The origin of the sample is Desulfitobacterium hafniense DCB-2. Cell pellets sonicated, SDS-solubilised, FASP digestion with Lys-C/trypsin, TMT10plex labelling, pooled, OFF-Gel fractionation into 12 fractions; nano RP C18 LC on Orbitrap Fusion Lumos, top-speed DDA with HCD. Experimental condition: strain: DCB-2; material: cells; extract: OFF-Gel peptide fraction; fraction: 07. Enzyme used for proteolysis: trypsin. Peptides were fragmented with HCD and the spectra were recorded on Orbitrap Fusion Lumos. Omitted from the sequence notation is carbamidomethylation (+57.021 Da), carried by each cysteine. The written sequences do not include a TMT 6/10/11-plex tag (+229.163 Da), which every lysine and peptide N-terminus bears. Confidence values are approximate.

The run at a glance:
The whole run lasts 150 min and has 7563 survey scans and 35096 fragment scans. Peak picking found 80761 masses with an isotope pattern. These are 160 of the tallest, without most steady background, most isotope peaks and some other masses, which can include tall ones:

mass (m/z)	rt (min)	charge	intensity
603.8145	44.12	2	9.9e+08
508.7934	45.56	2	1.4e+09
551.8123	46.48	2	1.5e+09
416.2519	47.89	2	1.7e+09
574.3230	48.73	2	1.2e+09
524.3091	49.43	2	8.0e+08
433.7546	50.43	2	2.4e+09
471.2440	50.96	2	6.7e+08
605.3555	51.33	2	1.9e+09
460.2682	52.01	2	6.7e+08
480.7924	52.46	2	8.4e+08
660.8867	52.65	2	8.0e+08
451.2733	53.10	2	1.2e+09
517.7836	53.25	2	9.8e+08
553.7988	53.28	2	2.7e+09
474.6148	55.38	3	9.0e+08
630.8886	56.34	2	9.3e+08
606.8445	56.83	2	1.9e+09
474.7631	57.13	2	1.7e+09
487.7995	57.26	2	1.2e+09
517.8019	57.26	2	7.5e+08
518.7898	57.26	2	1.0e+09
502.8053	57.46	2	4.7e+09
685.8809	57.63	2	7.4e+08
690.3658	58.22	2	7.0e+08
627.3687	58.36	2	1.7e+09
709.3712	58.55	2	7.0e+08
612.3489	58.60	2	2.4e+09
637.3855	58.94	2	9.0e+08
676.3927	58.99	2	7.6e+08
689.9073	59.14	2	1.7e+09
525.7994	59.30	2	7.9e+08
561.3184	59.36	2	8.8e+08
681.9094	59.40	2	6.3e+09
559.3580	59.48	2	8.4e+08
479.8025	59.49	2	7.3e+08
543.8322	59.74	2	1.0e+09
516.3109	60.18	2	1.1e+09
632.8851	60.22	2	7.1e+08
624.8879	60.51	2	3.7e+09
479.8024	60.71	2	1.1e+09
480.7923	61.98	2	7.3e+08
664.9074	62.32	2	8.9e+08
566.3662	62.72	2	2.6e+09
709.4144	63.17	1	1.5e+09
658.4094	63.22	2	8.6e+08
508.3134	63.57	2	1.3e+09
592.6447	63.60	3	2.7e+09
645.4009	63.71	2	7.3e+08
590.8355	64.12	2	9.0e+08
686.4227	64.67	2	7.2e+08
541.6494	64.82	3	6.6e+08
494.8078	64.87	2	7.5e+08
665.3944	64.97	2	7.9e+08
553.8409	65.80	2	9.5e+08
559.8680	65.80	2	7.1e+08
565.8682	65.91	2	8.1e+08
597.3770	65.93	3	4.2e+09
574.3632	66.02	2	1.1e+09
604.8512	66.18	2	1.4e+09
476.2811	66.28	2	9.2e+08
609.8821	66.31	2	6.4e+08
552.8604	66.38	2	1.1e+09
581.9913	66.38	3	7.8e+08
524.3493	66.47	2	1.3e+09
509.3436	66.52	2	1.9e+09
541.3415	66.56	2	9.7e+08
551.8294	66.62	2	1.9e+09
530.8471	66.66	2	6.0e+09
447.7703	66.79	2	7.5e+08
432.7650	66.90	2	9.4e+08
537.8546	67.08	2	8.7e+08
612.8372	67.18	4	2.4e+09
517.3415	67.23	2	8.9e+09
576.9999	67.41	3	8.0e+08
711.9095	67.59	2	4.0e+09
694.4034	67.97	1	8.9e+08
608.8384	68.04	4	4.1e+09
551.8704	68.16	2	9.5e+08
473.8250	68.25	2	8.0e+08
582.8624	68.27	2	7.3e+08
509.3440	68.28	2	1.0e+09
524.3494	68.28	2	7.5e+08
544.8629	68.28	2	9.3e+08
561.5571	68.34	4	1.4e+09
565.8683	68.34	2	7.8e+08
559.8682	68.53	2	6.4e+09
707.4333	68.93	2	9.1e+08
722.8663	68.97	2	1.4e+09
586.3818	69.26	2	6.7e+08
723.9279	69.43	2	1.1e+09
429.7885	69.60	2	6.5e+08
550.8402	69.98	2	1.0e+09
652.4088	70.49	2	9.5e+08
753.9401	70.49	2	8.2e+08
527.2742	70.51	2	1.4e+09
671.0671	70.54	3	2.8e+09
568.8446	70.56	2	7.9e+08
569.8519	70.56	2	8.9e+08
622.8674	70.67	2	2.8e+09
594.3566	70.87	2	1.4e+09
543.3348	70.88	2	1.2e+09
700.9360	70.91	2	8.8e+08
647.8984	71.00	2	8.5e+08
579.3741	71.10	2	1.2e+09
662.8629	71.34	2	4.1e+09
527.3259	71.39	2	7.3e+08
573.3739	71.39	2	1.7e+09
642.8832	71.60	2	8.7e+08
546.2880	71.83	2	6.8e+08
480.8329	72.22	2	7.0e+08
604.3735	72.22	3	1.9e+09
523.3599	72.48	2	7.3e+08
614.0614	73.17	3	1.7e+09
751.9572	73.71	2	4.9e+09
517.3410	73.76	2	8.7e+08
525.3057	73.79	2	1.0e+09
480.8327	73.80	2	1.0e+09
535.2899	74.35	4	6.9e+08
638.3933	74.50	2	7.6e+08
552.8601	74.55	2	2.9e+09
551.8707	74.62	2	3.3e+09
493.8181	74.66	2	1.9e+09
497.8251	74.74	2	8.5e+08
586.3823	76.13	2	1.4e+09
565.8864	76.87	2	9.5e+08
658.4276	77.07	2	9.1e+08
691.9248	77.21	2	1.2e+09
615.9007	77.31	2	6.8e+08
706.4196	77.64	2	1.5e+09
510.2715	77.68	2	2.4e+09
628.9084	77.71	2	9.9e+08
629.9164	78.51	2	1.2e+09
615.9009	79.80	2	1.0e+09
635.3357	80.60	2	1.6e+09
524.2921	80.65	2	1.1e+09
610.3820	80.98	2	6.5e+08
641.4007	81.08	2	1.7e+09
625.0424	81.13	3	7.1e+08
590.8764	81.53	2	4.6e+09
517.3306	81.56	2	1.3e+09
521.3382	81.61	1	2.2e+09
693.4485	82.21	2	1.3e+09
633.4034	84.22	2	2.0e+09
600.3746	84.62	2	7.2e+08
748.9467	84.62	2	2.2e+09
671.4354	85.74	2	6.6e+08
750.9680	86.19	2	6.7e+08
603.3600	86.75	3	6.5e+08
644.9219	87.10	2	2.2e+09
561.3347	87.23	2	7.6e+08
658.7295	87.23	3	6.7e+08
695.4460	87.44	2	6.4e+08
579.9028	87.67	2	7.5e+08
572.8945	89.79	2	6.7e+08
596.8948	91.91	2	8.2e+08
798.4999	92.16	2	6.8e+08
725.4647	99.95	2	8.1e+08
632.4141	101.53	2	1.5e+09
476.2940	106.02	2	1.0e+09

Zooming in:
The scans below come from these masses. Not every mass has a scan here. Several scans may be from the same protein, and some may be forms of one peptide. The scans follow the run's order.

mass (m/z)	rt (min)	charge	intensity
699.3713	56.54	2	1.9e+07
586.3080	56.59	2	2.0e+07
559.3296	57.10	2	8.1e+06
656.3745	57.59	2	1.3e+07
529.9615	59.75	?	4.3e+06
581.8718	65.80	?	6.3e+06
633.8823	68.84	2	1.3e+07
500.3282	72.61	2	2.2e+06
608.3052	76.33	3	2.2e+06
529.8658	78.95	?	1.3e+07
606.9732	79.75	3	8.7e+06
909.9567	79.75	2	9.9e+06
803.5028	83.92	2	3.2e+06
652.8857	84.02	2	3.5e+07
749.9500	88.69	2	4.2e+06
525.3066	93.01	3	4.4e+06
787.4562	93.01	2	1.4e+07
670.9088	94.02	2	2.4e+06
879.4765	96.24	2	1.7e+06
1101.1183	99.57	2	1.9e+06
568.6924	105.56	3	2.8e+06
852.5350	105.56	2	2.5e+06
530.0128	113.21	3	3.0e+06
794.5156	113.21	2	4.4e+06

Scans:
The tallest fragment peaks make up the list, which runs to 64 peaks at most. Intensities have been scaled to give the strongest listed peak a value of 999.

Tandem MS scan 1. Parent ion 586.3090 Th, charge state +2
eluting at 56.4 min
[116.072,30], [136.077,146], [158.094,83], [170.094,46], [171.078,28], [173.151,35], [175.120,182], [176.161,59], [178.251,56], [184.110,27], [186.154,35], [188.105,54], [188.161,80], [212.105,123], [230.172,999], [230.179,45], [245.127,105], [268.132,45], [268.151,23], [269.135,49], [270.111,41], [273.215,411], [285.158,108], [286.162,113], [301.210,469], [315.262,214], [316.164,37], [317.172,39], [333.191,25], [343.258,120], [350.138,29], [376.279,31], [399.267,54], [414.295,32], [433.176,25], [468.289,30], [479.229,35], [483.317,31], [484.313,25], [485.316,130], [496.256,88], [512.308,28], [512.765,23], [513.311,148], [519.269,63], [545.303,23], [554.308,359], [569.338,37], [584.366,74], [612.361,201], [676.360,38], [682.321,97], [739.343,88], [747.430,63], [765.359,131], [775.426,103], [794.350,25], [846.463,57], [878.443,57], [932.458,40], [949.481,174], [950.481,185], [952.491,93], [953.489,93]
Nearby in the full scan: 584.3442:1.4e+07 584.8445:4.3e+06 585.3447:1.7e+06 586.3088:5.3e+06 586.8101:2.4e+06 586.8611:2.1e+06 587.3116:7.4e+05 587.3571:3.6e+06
Shortlist:
1) LM[+15.9949]GEYASR (confident)
Source protein: Lipolytic protein G-D-S-L family (Dhaf_4411, B8FVL4)
Assigned peaks: 136.08 imm(Y), 158.09 y1-NH3, 175.12 y1, 230.17 intact tag, 245.13 y2-NH3, 315.26 a1, 316.16 y3-NH3, 333.19 y3, 343.26 b1, 479.23 y4-NH3, 483.32 b3-CH4SO, 496.26 y4, 554.31 precursor-CH4SO++, 612.36 b4-CH4SO, 676.36 b4, 682.32 y6, 765.36 y7-CH4SO, 775.43 b5-CH4SO, 846.46 b6-CH4SO

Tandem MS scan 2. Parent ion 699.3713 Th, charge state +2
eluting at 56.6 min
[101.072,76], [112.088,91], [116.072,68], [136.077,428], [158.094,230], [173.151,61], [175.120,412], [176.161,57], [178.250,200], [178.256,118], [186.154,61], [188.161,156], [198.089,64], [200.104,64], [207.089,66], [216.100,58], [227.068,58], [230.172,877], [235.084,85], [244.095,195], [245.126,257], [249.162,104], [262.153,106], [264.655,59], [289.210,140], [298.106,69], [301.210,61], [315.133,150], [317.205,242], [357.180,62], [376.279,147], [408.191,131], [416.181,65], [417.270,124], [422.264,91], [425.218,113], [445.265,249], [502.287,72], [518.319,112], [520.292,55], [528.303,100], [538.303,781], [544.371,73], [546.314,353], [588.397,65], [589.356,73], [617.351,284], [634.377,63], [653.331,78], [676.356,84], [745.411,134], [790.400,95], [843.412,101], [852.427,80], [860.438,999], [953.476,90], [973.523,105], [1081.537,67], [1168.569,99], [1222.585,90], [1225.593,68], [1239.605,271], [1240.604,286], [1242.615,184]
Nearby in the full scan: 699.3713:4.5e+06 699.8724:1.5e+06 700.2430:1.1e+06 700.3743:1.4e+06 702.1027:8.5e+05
Shortlist:
1) SQTAQDLYSR (confident)
Source protein: Lipolytic protein G-D-S-L family (Dhaf_4411, B8FVL4)
Assigned peaks: 101.07 imm(Q), 112.09 imm(R-NH3), 136.08 imm(Y), 158.09 y1-NH3, 175.12 y1, 200.10 int(AQ), 216.10 int(QD-CO), 230.17 intact tag, 244.10 int(QD), 245.13 y2-NH3, 262.15 y2, 289.21 a1, 315.13 int(AQD), 317.21 b1, 357.18 int(QDL), 408.19 y3-NH3, 416.18 int(TAQD), 417.27 a2, 425.22 y3, 445.27 b2, 518.32 a3, 520.29 y4-H2O, 528.30 b3-H2O, 538.30 y4, 546.31 b3, 589.36 a4, 617.35 b4, 653.33 y5, 745.41 b5, 843.41 b6-NH3, 852.43 y7, 860.44 b6, 953.48 y8, 973.52 b7, 1081.54 y9

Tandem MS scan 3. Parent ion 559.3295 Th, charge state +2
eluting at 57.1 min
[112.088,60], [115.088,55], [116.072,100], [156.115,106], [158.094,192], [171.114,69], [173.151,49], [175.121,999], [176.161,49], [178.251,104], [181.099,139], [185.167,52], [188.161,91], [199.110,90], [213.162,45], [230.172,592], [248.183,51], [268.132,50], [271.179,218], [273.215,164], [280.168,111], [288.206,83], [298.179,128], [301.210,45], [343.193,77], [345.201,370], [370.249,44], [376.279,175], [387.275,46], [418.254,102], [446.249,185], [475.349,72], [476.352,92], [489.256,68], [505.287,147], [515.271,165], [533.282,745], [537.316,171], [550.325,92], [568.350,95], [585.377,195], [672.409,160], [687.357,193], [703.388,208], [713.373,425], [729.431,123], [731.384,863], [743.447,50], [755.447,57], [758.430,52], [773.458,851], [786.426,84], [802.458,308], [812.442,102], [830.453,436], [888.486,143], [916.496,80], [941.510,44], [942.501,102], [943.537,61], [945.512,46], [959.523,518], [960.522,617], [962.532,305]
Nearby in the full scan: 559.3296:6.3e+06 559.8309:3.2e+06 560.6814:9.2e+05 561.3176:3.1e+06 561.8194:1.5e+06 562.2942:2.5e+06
Shortlist:
1) DTSPTVIR (confident)
Source protein: Ig domain protein group 2 domain protein (Dhaf_1849, B8FQK0)
Assigned peaks: 112.09 imm(R-NH3), 158.09 y1-NH3, 171.11 int(PT-CO), 175.12 y1, 181.10 int(PT-H2O), 185.17 int(VI-CO), 199.11 int(PT), 213.16 int(VI), 230.17 intact tag, 271.18 y2-NH3, 280.17 int(PTV-H2O), 288.21 y2, 298.18 int(PTV), 345.20 b1, 370.25 y3-NH3, 387.28 y3, 418.25 a2, 446.25 b2, 505.29 a3, 515.27 b3-H2O, 533.28 b3, 550.33 precursor-H2O++, 568.35 y5-NH3, 585.38 y5, 672.41 y6, 703.39 a5, 713.37 b5-H2O, 731.38 b5, 755.45 y7-H2O, 773.46 y7, 802.46 a6, 812.44 b6-H2O, 830.45 b6, 943.54 b7

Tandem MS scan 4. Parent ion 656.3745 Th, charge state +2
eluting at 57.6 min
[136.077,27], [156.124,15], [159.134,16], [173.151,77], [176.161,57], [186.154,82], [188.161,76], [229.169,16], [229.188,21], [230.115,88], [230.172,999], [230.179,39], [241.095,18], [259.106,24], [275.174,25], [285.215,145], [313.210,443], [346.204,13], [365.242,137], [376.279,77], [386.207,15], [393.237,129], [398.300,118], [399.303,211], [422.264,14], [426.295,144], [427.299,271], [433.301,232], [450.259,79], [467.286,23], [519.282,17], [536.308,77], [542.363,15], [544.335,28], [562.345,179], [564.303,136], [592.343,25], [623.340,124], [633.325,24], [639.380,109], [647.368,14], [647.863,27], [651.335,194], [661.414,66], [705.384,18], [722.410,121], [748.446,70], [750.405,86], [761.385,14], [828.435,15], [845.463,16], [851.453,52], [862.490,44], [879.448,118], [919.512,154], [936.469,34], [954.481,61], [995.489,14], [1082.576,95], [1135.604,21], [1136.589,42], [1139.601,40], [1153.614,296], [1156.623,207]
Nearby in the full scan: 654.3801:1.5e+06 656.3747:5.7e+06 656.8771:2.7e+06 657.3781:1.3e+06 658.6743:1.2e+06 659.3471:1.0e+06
Shortlist:
1) YGNSVEGK (confident)
Source protein: PAS modulated sigma54 specific transcriptional regulator, Fis family (Dhaf_2971, B8FYS1)
Assigned peaks: 136.08 imm(Y), 230.17 intact tag, 241.10 int(GNS-H2O), 259.11 int(GNS), 365.24 a1, 376.28 y1, 393.24 b1, 422.26 a2, 433.30 y2, 450.26 b2, 536.31 a3, 544.34 y3-H2O, 562.35 y3, 564.30 b3, 623.34 a4, 633.33 b4-H2O, 647.37 precursor-H2O++, 647.86 precursor-NH3++, 651.34 b4, 661.41 y4, 722.41 a5, 748.45 y5, 750.41 b5, 845.46 y6-NH3, 851.45 a6, 862.49 y6, 879.45 b6, 919.51 y7, 936.47 b7

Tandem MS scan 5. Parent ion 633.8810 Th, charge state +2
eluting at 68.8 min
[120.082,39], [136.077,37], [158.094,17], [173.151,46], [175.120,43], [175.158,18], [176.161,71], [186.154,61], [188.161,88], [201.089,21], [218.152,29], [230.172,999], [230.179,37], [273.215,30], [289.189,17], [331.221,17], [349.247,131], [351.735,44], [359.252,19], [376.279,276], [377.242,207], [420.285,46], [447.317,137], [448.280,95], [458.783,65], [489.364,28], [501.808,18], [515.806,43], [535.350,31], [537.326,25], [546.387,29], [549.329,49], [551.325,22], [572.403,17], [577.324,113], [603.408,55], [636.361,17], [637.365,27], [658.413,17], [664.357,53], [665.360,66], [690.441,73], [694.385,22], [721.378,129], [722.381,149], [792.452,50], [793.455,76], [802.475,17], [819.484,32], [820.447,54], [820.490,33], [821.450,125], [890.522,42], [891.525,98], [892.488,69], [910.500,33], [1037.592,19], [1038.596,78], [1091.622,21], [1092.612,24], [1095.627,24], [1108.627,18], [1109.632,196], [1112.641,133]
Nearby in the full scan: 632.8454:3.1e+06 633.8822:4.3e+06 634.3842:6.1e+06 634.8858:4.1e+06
Shortlist:
1) FAESGVAK (confident)
Source protein: Transcriptional regulator, LysR family (Dhaf_1826, B8FQH9)
Assigned peaks: 120.08 imm(F), 230.17 intact tag, 349.25 a1, 359.25 y1-NH3, 376.28 y1, 377.24 b1, 420.29 a2, 447.32 y2, 448.28 b2, 546.39 y3, 549.33 a3, 577.32 b3, 603.41 y4, 636.36 a4, 664.36 b4, 690.44 y5, 721.38 b5, 792.45 a6, 819.48 y6, 820.45 b6, 820.49 y6 M+1, 890.52 y7

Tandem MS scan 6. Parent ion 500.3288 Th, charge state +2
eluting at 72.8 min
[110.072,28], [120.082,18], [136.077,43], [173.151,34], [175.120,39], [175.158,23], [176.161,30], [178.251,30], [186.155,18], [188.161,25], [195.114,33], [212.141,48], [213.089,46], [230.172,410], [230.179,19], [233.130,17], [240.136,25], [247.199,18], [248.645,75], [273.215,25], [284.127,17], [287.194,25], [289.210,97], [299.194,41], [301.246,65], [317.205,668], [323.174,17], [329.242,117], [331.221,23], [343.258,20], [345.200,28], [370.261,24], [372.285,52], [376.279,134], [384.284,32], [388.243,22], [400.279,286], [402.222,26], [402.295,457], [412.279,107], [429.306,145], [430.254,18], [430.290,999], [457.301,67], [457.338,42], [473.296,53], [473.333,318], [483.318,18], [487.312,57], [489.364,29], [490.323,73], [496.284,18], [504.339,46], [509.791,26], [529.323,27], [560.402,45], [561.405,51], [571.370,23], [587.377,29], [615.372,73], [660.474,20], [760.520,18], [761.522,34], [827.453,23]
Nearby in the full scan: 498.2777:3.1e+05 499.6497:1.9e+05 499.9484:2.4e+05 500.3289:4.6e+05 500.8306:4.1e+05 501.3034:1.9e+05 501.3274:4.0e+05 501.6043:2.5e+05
Shortlist: unknown

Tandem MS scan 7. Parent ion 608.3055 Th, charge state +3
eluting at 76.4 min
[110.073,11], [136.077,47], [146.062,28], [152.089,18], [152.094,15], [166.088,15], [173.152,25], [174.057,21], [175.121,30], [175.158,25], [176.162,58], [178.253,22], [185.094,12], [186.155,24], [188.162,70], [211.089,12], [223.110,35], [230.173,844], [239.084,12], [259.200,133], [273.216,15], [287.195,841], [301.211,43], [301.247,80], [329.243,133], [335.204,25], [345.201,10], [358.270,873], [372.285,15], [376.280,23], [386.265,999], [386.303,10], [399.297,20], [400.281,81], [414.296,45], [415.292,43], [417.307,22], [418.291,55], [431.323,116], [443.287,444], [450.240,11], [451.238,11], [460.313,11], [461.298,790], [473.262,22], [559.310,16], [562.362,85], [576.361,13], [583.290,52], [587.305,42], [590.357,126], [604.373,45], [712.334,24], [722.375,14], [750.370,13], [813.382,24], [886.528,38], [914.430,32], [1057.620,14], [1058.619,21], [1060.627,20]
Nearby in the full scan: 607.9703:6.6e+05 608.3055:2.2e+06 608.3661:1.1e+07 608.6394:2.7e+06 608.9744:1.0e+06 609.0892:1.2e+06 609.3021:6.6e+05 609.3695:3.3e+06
Shortlist:
1) ALW[+3.9949]M[+15.9949]SATTEGTSYR (possible)
Source protein: GntR domain protein (Dhaf_4519, B8FWM2), if the peptide is right
Assigned peaks: 136.08 imm(Y), 175.12 y1, 230.17 intact tag, 273.22 a1, 301.21 b1, 386.30 a2, 414.30 b2, 583.29 y5, 604.37 b3, 712.33 y6, 813.38 y7, 914.43 y8

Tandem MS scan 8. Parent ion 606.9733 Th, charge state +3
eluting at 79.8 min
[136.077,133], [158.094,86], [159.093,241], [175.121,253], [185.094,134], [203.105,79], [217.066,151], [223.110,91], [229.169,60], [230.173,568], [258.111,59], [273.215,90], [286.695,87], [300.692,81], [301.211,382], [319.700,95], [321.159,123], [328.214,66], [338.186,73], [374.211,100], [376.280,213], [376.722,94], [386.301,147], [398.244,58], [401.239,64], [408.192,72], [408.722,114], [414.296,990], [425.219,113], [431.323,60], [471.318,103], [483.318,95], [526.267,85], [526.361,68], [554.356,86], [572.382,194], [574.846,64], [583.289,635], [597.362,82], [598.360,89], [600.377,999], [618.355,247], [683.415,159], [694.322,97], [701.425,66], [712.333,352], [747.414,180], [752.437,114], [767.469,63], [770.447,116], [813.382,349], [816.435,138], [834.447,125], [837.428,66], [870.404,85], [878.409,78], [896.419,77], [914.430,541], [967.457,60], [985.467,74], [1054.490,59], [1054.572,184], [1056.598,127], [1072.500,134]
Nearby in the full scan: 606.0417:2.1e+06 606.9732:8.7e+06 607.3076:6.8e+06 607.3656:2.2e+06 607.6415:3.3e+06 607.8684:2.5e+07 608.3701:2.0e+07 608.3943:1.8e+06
Shortlist:
1) ALWM[+15.9949]SATTEGTSYR (confident)
Source protein: GntR domain protein (Dhaf_4519, B8FWM2)
Assigned peaks: 136.08 imm(Y), 158.09 y1-NH3, 159.09 imm(W), 175.12 y1, 185.09 int(TT-H2O), 203.11 int(TT), 230.17 intact tag, 273.22 a1, 301.21 b1, 321.16 y2-NH3, 338.19 y2, 386.30 a2, 408.19 y3-NH3, 414.30 b2, 425.22 y3, 526.27 y4, 572.38 a3, 583.29 y5, 600.38 b3, 683.42 b4-CH4SO, 694.32 y6-H2O, 712.33 y6, 747.41 b4, 770.45 b5-CH4SO, 813.38 y7, 816.44 b5-H2O, 834.45 b5, 896.42 y8-H2O, 914.43 y8, 967.46 y9-H2O, 985.47 y9, 1054.49 y10-H2O, 1072.50 y10

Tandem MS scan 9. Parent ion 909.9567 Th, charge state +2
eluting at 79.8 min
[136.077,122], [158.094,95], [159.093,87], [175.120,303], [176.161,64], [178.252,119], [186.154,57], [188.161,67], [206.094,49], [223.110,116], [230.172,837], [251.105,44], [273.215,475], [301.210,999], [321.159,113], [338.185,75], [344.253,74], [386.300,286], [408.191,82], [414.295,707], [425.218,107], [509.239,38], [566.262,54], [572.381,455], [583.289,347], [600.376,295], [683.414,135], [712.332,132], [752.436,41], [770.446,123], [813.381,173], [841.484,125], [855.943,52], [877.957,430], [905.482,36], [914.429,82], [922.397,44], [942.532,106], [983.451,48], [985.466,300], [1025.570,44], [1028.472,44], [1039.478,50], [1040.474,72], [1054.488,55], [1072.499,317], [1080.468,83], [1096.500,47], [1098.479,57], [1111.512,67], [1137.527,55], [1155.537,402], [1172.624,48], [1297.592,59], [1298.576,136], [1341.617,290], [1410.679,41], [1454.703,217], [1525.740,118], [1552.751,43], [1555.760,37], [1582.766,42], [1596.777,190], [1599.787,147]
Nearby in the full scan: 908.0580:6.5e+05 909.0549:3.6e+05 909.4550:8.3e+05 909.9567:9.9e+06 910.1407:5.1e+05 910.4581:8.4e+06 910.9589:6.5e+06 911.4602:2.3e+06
Same neutral mass as scan 8, at another charge and at about the same time. Shared peaks include that scan's y2, y3, y5, y6, y7, y8, y9 and y10.
Shortlist:
1) ALWM[+15.9949]SATTEGTSYR (confident)
Source protein: GntR domain protein (Dhaf_4519, B8FWM2)
Assigned peaks: 136.08 imm(Y), 158.09 y1-NH3, 159.09 imm(W), 175.12 y1, 223.11 int(SY-CO), 230.17 intact tag, 251.11 int(SY), 273.22 a1, 301.21 b1, 321.16 y2-NH3, 338.19 y2, 386.30 a2, 408.19 y3-NH3, 414.30 b2, 425.22 y3, 509.24 y4-NH3, 566.26 y5-NH3, 572.38 a3, 583.29 y5, 600.38 b3, 683.41 b4-CH4SO, 712.33 y6, 770.45 b5-CH4SO, 813.38 y7, 841.48 b6-CH4SO, 877.96 precursor-CH4SO++, 905.48 b6, 914.43 y8, 942.53 b7-CH4SO, 985.47 y9, 1054.49 y10-H2O, 1072.50 y10, 1155.54 y11-CH4SO, 1172.62 b9-CH4SO, 1341.62 y12-CH4SO, 1454.70 y13-CH4SO

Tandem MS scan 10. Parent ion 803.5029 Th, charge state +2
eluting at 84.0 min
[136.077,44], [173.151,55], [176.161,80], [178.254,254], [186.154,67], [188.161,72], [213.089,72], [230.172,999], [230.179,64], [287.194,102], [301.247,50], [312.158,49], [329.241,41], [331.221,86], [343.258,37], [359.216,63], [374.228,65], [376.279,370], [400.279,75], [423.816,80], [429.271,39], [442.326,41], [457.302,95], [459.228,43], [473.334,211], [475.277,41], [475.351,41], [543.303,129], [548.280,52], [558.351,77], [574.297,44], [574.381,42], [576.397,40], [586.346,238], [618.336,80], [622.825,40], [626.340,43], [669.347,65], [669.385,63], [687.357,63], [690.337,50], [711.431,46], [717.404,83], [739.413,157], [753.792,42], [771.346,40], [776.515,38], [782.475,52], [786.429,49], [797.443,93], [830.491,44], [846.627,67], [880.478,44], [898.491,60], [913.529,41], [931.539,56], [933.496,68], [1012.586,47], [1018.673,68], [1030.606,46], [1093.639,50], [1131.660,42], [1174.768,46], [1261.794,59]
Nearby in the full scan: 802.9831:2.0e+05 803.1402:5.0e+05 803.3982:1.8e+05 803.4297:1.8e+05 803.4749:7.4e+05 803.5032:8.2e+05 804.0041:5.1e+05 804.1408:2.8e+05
Shortlist:
1) EGTTVITVTVK (confident)
Source protein: Ig domain protein group 2 domain protein (Dhaf_1849, B8FQK0)
Assigned peaks: 230.17 intact tag, 331.22 a1, 359.22 b1, 376.28 y1, 475.35 y2, 576.40 y3, 618.34 b4, 717.40 b5, 776.52 y5, 830.49 b6, 913.53 b7-H2O, 931.54 b7, 1030.61 b8, 1131.66 b9

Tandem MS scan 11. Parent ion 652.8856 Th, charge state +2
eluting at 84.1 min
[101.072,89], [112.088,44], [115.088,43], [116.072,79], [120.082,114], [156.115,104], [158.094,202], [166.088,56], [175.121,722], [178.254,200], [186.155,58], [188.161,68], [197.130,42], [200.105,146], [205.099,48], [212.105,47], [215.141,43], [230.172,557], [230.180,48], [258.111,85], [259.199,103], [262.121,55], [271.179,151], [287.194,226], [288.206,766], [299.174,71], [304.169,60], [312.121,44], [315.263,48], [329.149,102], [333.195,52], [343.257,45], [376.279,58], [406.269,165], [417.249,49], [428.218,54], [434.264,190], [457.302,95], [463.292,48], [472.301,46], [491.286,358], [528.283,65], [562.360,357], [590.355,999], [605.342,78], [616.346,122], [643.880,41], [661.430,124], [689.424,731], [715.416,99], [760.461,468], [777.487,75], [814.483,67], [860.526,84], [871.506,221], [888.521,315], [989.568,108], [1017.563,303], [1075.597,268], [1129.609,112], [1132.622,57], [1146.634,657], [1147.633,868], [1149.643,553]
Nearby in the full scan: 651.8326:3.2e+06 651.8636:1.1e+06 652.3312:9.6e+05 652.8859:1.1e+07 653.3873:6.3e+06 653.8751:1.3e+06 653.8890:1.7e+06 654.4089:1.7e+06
Shortlist:
1) GFGVVAQEIR (confident)
Source protein: Methyl-accepting chemotaxis sensory transducer (Dhaf_1521, B8FP48)
Assigned peaks: 101.07 imm(Q), 112.09 imm(R-NH3), 120.08 imm(F), 158.09 y1-NH3, 175.12 y1, 200.11 int(AQ), 205.10 int(FG), 230.17 intact tag, 258.11 int(QE), 259.20 a1, 271.18 y2-NH3, 287.19 b1, 288.21 y2, 299.17 int(VAQ), 304.17 int(FGV), 329.15 int(AQE), 406.27 a2, 417.25 y3, 428.22 int(VAQE), 434.26 b2, 463.29 a3, 491.29 b3, 528.28 y4-NH3, 562.36 a4, 590.36 b4, 616.35 y5, 643.88 precursor-H2O++, 661.43 a5, 689.42 b5, 715.42 y6, 760.46 b6, 814.48 y7, 860.53 a7, 871.51 y8, 888.52 b7, 989.57 a8, 1017.56 b8

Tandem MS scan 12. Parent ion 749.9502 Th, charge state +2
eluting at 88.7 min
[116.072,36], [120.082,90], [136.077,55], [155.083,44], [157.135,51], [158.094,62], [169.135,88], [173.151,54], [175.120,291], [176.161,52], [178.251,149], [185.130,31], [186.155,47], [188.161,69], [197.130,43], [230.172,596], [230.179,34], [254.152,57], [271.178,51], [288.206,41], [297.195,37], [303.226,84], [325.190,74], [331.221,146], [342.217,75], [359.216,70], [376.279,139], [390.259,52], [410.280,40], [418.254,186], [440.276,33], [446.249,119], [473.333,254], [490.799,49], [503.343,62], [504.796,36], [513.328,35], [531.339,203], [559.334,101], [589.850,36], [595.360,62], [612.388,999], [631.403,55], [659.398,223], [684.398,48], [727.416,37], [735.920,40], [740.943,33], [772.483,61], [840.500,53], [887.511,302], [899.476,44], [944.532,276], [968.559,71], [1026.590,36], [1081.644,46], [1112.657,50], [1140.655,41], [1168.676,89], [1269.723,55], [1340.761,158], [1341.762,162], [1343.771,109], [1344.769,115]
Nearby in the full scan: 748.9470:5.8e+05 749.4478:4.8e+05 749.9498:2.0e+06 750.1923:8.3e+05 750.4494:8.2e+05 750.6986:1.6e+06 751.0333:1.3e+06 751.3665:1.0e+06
Shortlist:
1) TSLQLDGPVALR (confident)
Source protein: 1-deoxy-D-xylulose-5-phosphate synthase (dxs, B8FQ45)
Assigned peaks: 155.08 int(GP), 157.14 int(AL-CO), 158.09 y1-NH3, 169.14 int(PV-CO), 175.12 y1, 185.13 int(AL), 197.13 int(PV), 230.17 intact tag, 254.15 int(GPV), 271.18 y2-NH3, 288.21 y2, 303.23 a1, 325.19 int(GPVA), 331.22 b1, 342.22 y3-NH3, 390.26 a2, 418.25 b2, 503.34 a3, 513.33 b3-H2O, 531.34 b3, 595.36 y6-NH3, 612.39 y6, 631.40 a4, 659.40 b4, 727.42 y7, 740.94 precursor-H2O++, 772.48 b5, 840.50 y8, 887.51 b6, 944.53 b7, 968.56 y9, 1081.64 y10, 1112.66 a9, 1140.66 b9, 1168.68 y11

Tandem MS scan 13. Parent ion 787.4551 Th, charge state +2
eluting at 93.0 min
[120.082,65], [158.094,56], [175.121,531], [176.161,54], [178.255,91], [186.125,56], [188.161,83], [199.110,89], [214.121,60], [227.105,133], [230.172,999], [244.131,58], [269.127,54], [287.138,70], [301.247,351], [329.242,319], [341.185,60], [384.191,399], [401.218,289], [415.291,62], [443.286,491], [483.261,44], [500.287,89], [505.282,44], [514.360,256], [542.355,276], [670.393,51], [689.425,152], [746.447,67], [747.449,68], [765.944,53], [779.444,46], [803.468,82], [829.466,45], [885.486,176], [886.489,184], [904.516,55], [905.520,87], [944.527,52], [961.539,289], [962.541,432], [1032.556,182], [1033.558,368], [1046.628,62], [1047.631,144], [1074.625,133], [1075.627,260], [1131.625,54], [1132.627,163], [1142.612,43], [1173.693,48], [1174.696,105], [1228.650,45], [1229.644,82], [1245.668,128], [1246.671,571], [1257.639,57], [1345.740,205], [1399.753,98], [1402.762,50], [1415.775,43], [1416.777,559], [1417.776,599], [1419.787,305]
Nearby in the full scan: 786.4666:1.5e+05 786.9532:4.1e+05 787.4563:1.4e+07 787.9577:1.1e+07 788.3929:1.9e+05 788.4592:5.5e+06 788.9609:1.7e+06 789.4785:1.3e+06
Shortlist:
1) VNVFGGTGIVPER (confident)
Source protein: Ig domain protein group 2 domain protein (Dhaf_1849, B8FQK0)
Assigned peaks: 120.08 imm(F), 158.09 y1-NH3, 175.12 y1, 186.13 int(NV-CO), 199.11 int(PE-CO), 214.12 int(NV), 227.11 int(PE), 230.17 intact tag, 287.14 y2-NH3, 301.25 a1, 329.24 b1, 384.19 y3-NH3, 401.22 y3, 415.29 a2, 443.29 b2, 483.26 y4-NH3, 500.29 y4, 514.36 a3, 542.36 b3, 670.39 y6, 689.43 b4, 746.45 b5, 803.47 b6, 885.49 y9, 886.49 y9 M+1, 904.52 b7, 961.54 b8, 1032.56 y10, 1046.63 a9, 1074.63 b9, 1131.63 y11, 1173.69 b10, 1228.65 y12-NH3, 1245.67 y12

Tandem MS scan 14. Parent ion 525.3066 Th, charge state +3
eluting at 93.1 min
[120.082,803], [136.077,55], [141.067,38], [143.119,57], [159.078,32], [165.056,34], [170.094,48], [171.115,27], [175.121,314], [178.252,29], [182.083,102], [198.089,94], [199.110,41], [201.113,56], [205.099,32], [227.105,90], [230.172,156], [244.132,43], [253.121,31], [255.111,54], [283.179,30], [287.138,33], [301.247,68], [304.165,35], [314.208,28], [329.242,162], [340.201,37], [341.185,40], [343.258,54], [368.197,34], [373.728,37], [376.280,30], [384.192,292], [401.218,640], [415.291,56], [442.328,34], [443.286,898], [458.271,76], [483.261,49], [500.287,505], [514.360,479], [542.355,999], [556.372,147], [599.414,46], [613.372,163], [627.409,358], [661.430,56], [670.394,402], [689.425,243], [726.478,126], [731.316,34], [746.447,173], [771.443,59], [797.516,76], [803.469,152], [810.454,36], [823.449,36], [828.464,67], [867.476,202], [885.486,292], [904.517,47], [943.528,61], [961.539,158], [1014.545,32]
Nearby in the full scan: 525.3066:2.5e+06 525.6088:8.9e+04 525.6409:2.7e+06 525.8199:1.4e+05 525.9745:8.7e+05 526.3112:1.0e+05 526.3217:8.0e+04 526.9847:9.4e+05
The same neutral mass as scan 13, in a different charge state and at about the same time. The peaks in common include scan 13's b6, b7, b8, y1, y3, y4, y6 and y9.
Shortlist:
1) VNVFGGTGIVPER (confident)
Source protein: Ig domain protein group 2 domain protein (Dhaf_1849, B8FQK0)
Assigned peaks: 120.08 imm(F), 141.07 int(GT-H2O), 143.12 int(GI-CO), 159.08 int(GT), 171.12 int(GI), 175.12 y1, 199.11 int(PE-CO), 201.11 y3++, 205.10 int(FG), 227.11 int(PE), 230.17 intact tag, 287.14 y2-NH3, 301.25 a1, 304.17 y2, 329.24 b1, 384.19 y3-NH3, 401.22 y3, 415.29 a2, 443.29 b2, 483.26 y4-NH3, 500.29 y4, 514.36 a3, 542.36 b3, 613.37 y5, 661.43 a4, 670.39 y6, 689.43 b4, 746.45 b5, 771.44 y7, 803.47 b6, 810.45 y8-H2O, 828.46 y8, 867.48 y9-H2O, 885.49 y9, 904.52 b7, 943.53 b8-H2O, 961.54 b8, 1014.55 y10-H2O

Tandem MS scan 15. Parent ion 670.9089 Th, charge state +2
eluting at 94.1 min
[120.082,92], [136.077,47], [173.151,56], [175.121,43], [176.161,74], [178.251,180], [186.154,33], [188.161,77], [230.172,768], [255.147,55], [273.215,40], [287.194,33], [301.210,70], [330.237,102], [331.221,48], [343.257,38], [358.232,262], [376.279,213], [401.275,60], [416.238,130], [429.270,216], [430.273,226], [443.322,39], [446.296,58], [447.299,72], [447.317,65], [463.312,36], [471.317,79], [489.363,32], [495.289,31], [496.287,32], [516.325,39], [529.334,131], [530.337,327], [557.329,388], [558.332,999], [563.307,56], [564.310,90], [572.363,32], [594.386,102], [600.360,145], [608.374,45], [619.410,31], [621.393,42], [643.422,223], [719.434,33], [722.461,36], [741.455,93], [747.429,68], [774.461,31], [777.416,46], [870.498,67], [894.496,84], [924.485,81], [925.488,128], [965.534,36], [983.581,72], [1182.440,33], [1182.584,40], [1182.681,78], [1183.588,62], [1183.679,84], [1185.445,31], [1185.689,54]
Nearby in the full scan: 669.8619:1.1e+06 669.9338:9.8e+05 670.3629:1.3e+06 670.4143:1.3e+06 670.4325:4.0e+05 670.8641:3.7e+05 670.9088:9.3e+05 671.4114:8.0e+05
Shortlist:
1) QIEFFAK (confident)
Source protein: Acetyl xylan esterase (Dhaf_0284, B8G0T3)
Assigned peaks: 120.08 imm(F), 230.17 intact tag, 330.24 a1, 358.23 b1, 376.28 y1, 443.32 a2, 447.32 y2, 471.32 b2, 572.36 a3, 594.39 y3, 600.36 b3, 719.43 a4, 741.46 y4, 747.43 b4, 870.50 y5, 894.50 b5, 965.53 b6, 983.58 y6

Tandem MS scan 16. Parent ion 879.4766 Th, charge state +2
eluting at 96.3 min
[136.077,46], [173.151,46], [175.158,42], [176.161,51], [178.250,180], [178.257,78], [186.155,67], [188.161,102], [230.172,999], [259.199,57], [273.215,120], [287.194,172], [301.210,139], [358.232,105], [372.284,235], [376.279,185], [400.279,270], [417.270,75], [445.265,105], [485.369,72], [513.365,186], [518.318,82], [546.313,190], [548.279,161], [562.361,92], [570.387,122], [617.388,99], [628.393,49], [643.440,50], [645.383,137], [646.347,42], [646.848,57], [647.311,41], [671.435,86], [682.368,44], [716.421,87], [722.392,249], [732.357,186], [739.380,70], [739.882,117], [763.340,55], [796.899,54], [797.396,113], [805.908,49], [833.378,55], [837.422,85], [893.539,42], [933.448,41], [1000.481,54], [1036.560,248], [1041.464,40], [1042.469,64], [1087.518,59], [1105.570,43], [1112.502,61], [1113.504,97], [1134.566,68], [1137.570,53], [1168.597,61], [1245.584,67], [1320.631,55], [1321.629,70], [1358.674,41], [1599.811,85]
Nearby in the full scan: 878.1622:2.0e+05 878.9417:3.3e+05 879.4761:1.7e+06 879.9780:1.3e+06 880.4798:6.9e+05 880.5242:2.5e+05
Shortlist:
1) GLLGTSYDCWK (confident)
Source protein: Ig domain protein group 2 domain protein (Dhaf_1849, B8FQK0)
Assigned peaks: 136.08 imm(Y), 230.17 intact tag, 259.20 a1, 287.19 b1, 372.28 a2, 376.28 y1, 400.28 b2, 485.37 a3, 513.37 b3, 562.36 y2, 570.39 b4, 643.44 a5, 671.44 b5, 722.39 y3, 837.42 y4, 1000.48 y5, 1036.56 b8, 1087.52 y6, 1245.58 y8, 1358.67 y9

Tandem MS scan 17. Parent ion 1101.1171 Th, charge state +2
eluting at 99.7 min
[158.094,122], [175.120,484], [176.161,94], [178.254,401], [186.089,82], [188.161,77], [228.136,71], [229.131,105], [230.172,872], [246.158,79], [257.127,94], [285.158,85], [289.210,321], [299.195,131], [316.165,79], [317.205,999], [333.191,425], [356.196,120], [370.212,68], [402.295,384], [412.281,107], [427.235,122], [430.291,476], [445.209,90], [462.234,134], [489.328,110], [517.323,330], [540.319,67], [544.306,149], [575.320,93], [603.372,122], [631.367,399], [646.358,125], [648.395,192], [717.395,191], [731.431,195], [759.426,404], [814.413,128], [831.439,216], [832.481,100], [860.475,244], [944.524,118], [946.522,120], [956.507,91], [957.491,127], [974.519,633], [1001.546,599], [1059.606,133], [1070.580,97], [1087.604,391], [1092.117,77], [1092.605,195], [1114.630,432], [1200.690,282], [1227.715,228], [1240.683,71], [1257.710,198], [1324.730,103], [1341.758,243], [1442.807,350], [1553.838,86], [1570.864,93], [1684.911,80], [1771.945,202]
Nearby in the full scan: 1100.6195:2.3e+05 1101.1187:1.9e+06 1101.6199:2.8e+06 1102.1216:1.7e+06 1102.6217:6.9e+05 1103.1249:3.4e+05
Shortlist:
1) SISNQTNLLGLNAAIESAR (confident)
Source protein: Methyl-accepting chemotaxis sensory transducer (Dhaf_1521, B8FP48)
Assigned peaks: 158.09 y1-NH3, 175.12 y1, 186.09 int(NA), 228.14 int(NL), 229.13 y2-NH3, 230.17 intact tag, 246.16 y2, 257.13 int(NAA), 285.16 int(GLN), 289.21 a1, 316.17 y3-NH3, 317.21 b1, 333.19 y3, 356.20 int(GLNA), 370.21 int(LNAA), 402.30 a2, 412.28 b2-H2O, 430.29 b2, 445.21 y4-NH3, 462.23 y4, 489.33 a3, 517.32 b3, 575.32 y5, 603.37 a4, 631.37 b4, 646.36 y6, 717.40 y7, 731.43 a5, 759.43 b5, 814.41 y8-NH3, 831.44 y8, 832.48 a6, 860.48 b6, 944.52 y9, 946.52 a7, 956.51 b7-H2O, 957.49 b7-NH3, 974.52 b7, 1001.55 y10, 1059.61 a8, 1070.58 b8-NH3, 1087.60 b8, 1092.12 precursor-H2O++, 1092.61 precursor-NH3++, 1114.63 y11, 1200.69 b9, 1227.72 y12, 1240.68 b10-NH3, 1257.71 b10, 1324.73 y13-NH3, 1341.76 y13, 1442.81 y14, 1553.84 y15-NH3, 1570.86 y15, 1684.91 y16, 1771.95 y17

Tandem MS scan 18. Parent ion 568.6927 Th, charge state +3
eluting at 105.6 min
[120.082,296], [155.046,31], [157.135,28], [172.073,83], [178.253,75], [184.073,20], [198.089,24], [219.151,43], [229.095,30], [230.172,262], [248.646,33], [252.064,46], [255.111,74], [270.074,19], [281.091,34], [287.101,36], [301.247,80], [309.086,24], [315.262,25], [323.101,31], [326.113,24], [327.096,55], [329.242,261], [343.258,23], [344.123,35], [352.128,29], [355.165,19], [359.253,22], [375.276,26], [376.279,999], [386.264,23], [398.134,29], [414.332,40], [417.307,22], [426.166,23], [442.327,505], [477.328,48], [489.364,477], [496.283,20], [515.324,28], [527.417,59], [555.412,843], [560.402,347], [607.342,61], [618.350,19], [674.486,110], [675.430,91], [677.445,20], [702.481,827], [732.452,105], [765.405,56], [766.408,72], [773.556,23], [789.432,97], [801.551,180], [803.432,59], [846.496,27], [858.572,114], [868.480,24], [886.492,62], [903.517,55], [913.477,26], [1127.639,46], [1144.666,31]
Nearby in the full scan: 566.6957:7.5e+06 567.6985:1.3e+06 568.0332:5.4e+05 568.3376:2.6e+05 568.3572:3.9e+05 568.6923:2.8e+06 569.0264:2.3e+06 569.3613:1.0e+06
Shortlist:
1) VIIFVGNGDAIK (confident)
Source protein: Lipolytic protein G-D-S-L family (Dhaf_4411, B8FVL4)
Assigned peaks: 120.08 imm(F), 172.07 int(GN), 229.10 int(GNG), 230.17 intact tag, 287.10 int(NGD), 301.25 a1, 329.24 b1, 344.12 int(GNGD), 359.25 y1-NH3, 376.28 y1, 414.33 a2, 442.33 b2, 489.36 y2, 527.42 a3, 555.41 b3, 560.40 y3, 674.49 a4, 675.43 y4, 702.48 b4, 732.45 y5, 773.56 a5, 801.55 b5, 846.50 y6, 858.57 b6, 886.49 y7-NH3, 903.52 y7, 1127.64 b9-NH3, 1144.67 b9

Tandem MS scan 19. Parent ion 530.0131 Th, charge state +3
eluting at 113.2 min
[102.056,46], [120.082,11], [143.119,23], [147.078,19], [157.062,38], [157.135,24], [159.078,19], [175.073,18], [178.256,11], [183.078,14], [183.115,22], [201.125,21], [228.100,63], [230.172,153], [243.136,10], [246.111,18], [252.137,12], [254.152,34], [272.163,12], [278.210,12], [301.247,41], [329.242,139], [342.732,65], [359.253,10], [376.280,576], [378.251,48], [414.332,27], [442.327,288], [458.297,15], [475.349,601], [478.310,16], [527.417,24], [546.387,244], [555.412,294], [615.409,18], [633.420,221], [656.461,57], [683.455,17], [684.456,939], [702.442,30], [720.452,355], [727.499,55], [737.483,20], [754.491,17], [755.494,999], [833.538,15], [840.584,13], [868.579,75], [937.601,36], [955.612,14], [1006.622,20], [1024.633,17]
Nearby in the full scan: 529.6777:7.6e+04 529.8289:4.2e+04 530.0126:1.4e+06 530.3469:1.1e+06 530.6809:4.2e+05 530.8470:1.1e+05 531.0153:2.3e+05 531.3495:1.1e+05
Shortlist:
1) VIIEAISSAVK (confident)
Source protein: Methyl-accepting chemotaxis sensory transducer (Dhaf_1521, B8FP48)
Assigned peaks: 102.06 imm(E), 147.08 int(SS-CO), 157.06 int(SS-H2O), 159.08 int(SA), 175.07 int(SS), 183.12 int(IS-H2O), 201.13 int(IS), 228.10 int(SSA-H2O), 230.17 intact tag, 243.14 int(IE), 246.11 int(SSA), 254.15 int(AIS-H2O), 272.16 int(AIS), 301.25 a1, 329.24 b1, 359.25 y1-NH3, 376.28 y1, 414.33 a2, 442.33 b2, 475.35 y2, 527.42 a3, 546.39 y3, 555.41 b3, 615.41 y4-H2O, 633.42 y4, 656.46 a4, 684.46 b4, 702.44 y5-H2O, 720.45 y5, 727.50 a5, 737.48 b5-H2O, 755.49 b5, 833.54 y6, 840.58 a6, 868.58 b6, 937.60 b7-H2O, 955.61 b7, 1024.63 b8-H2O

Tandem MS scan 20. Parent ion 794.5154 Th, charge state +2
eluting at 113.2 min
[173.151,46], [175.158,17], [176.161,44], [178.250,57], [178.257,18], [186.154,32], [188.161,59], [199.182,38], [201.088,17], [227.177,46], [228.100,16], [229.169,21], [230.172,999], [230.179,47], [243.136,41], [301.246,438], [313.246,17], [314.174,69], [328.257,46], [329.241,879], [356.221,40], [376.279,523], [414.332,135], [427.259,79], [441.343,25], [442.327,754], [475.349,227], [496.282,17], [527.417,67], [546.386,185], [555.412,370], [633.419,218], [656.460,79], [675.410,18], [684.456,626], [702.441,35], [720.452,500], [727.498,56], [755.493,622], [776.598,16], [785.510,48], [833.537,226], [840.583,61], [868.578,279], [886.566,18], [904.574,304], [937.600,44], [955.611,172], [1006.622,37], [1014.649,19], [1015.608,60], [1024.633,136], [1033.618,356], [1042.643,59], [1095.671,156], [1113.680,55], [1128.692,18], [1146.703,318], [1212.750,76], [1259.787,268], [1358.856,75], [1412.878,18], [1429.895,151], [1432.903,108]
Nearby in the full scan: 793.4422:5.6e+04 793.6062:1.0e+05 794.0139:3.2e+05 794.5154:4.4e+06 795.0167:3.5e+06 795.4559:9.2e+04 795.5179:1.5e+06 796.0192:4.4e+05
The same neutral mass as scan 19, at another charge and at about the same time. Recurring here: that scan's b6, b7, y1, y2, y3, y4, y5 and y6.
Shortlist:
1) VIIEAISSAVK (confident)
Source protein: Methyl-accepting chemotaxis sensory transducer (Dhaf_1521, B8FP48)
Assigned peaks: 199.18 int(II-CO), 201.09 int(EA), 227.18 int(II), 230.17 intact tag, 243.14 int(IE), 301.25 a1, 314.17 int(IEA), 329.24 b1, 356.22 int(IIE), 376.28 y1, 414.33 a2, 427.26 int(IIEA), 442.33 b2, 475.35 y2, 527.42 a3, 546.39 y3, 555.41 b3, 633.42 y4, 656.46 a4, 684.46 b4, 702.44 y5-H2O, 720.45 y5, 727.50 a5, 755.49 b5, 785.51 precursor-H2O++, 833.54 y6, 840.58 a6, 868.58 b6, 886.57 y7-H2O, 904.57 y7, 937.60 b7-H2O, 955.61 b7, 1014.65 a8, 1015.61 y8-H2O, 1024.63 b8-H2O, 1033.62 y8, 1042.64 b8, 1095.67 b9-H2O, 1113.68 b9, 1128.69 y9-H2O, 1146.70 y9, 1212.75 b10, 1259.79 y10

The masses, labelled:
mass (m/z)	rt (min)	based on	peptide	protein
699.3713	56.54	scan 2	SQTAQDLYSR	Lipolytic protein G-D-S-L family (B8FVL4)
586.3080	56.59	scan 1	LM[+15.9949]GEYASR	Lipolytic protein G-D-S-L family (B8FVL4)
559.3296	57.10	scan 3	DTSPTVIR	Ig domain protein group 2 domain protein (B8FQK0)
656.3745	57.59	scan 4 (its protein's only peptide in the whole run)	YGNSVEGK	PAS modulated sigma54 specific transcriptional regulator, Fis family (B8FYS1) (rests on one peptide)
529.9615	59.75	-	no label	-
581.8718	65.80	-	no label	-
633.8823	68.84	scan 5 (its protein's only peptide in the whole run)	FAESGVAK	Transcriptional regulator, LysR family (B8FQH9) (rests on one peptide)
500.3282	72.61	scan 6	no label	-
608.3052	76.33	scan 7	ALW[+3.9949]M[+15.9949]SATTEGTSYR (only a guess)	GntR domain protein (B8FWM2), if the peptide is right
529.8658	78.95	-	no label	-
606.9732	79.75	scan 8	ALWM[+15.9949]SATTEGTSYR	GntR domain protein (B8FWM2)
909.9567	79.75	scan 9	ALWM[+15.9949]SATTEGTSYR	GntR domain protein (B8FWM2)
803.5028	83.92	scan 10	EGTTVITVTVK	Ig domain protein group 2 domain protein (B8FQK0)
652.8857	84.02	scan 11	GFGVVAQEIR	Methyl-accepting chemotaxis sensory transducer (B8FP48)
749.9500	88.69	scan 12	TSLQLDGPVALR	dxs
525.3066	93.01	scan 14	VNVFGGTGIVPER	Ig domain protein group 2 domain protein (B8FQK0)
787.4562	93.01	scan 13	VNVFGGTGIVPER	Ig domain protein group 2 domain protein (B8FQK0)
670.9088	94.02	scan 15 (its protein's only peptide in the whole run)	QIEFFAK	Acetyl xylan esterase (B8G0T3) (rests on one peptide)
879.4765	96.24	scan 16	GLLGTSYDCWK	Ig domain protein group 2 domain protein (B8FQK0)
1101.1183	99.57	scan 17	SISNQTNLLGLNAAIESAR	Methyl-accepting chemotaxis sensory transducer (B8FP48)
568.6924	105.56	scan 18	VIIFVGNGDAIK	Lipolytic protein G-D-S-L family (B8FVL4)
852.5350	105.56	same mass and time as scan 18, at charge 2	VIIFVGNGDAIK	Lipolytic protein G-D-S-L family (B8FVL4)
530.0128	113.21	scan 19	VIIEAISSAVK	Methyl-accepting chemotaxis sensory transducer (B8FP48)
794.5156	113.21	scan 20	VIIEAISSAVK	Methyl-accepting chemotaxis sensory transducer (B8FP48)

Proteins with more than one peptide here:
- Scans 1, 2 and 18: 3 peptides of Lipolytic protein G-D-S-L family (Dhaf_4411, B8FVL4). These scans cover residues 94-103, 116-127 and 218-225 of its 228 residues.
- Scans 3, 10, 13, 14 and 16: 4 peptides of Ig domain protein group 2 domain protein (Dhaf_1849, B8FQK0). These scans cover residues 61-68, 340-352, 434-444 and 582-592 of its 600 residues.
- Scans 11, 17, 19 and 20: 3 peptides of Methyl-accepting chemotaxis sensory transducer (Dhaf_1521, B8FP48). These scans cover residues 170-188, 195-204 and 219-229 of its 273 residues.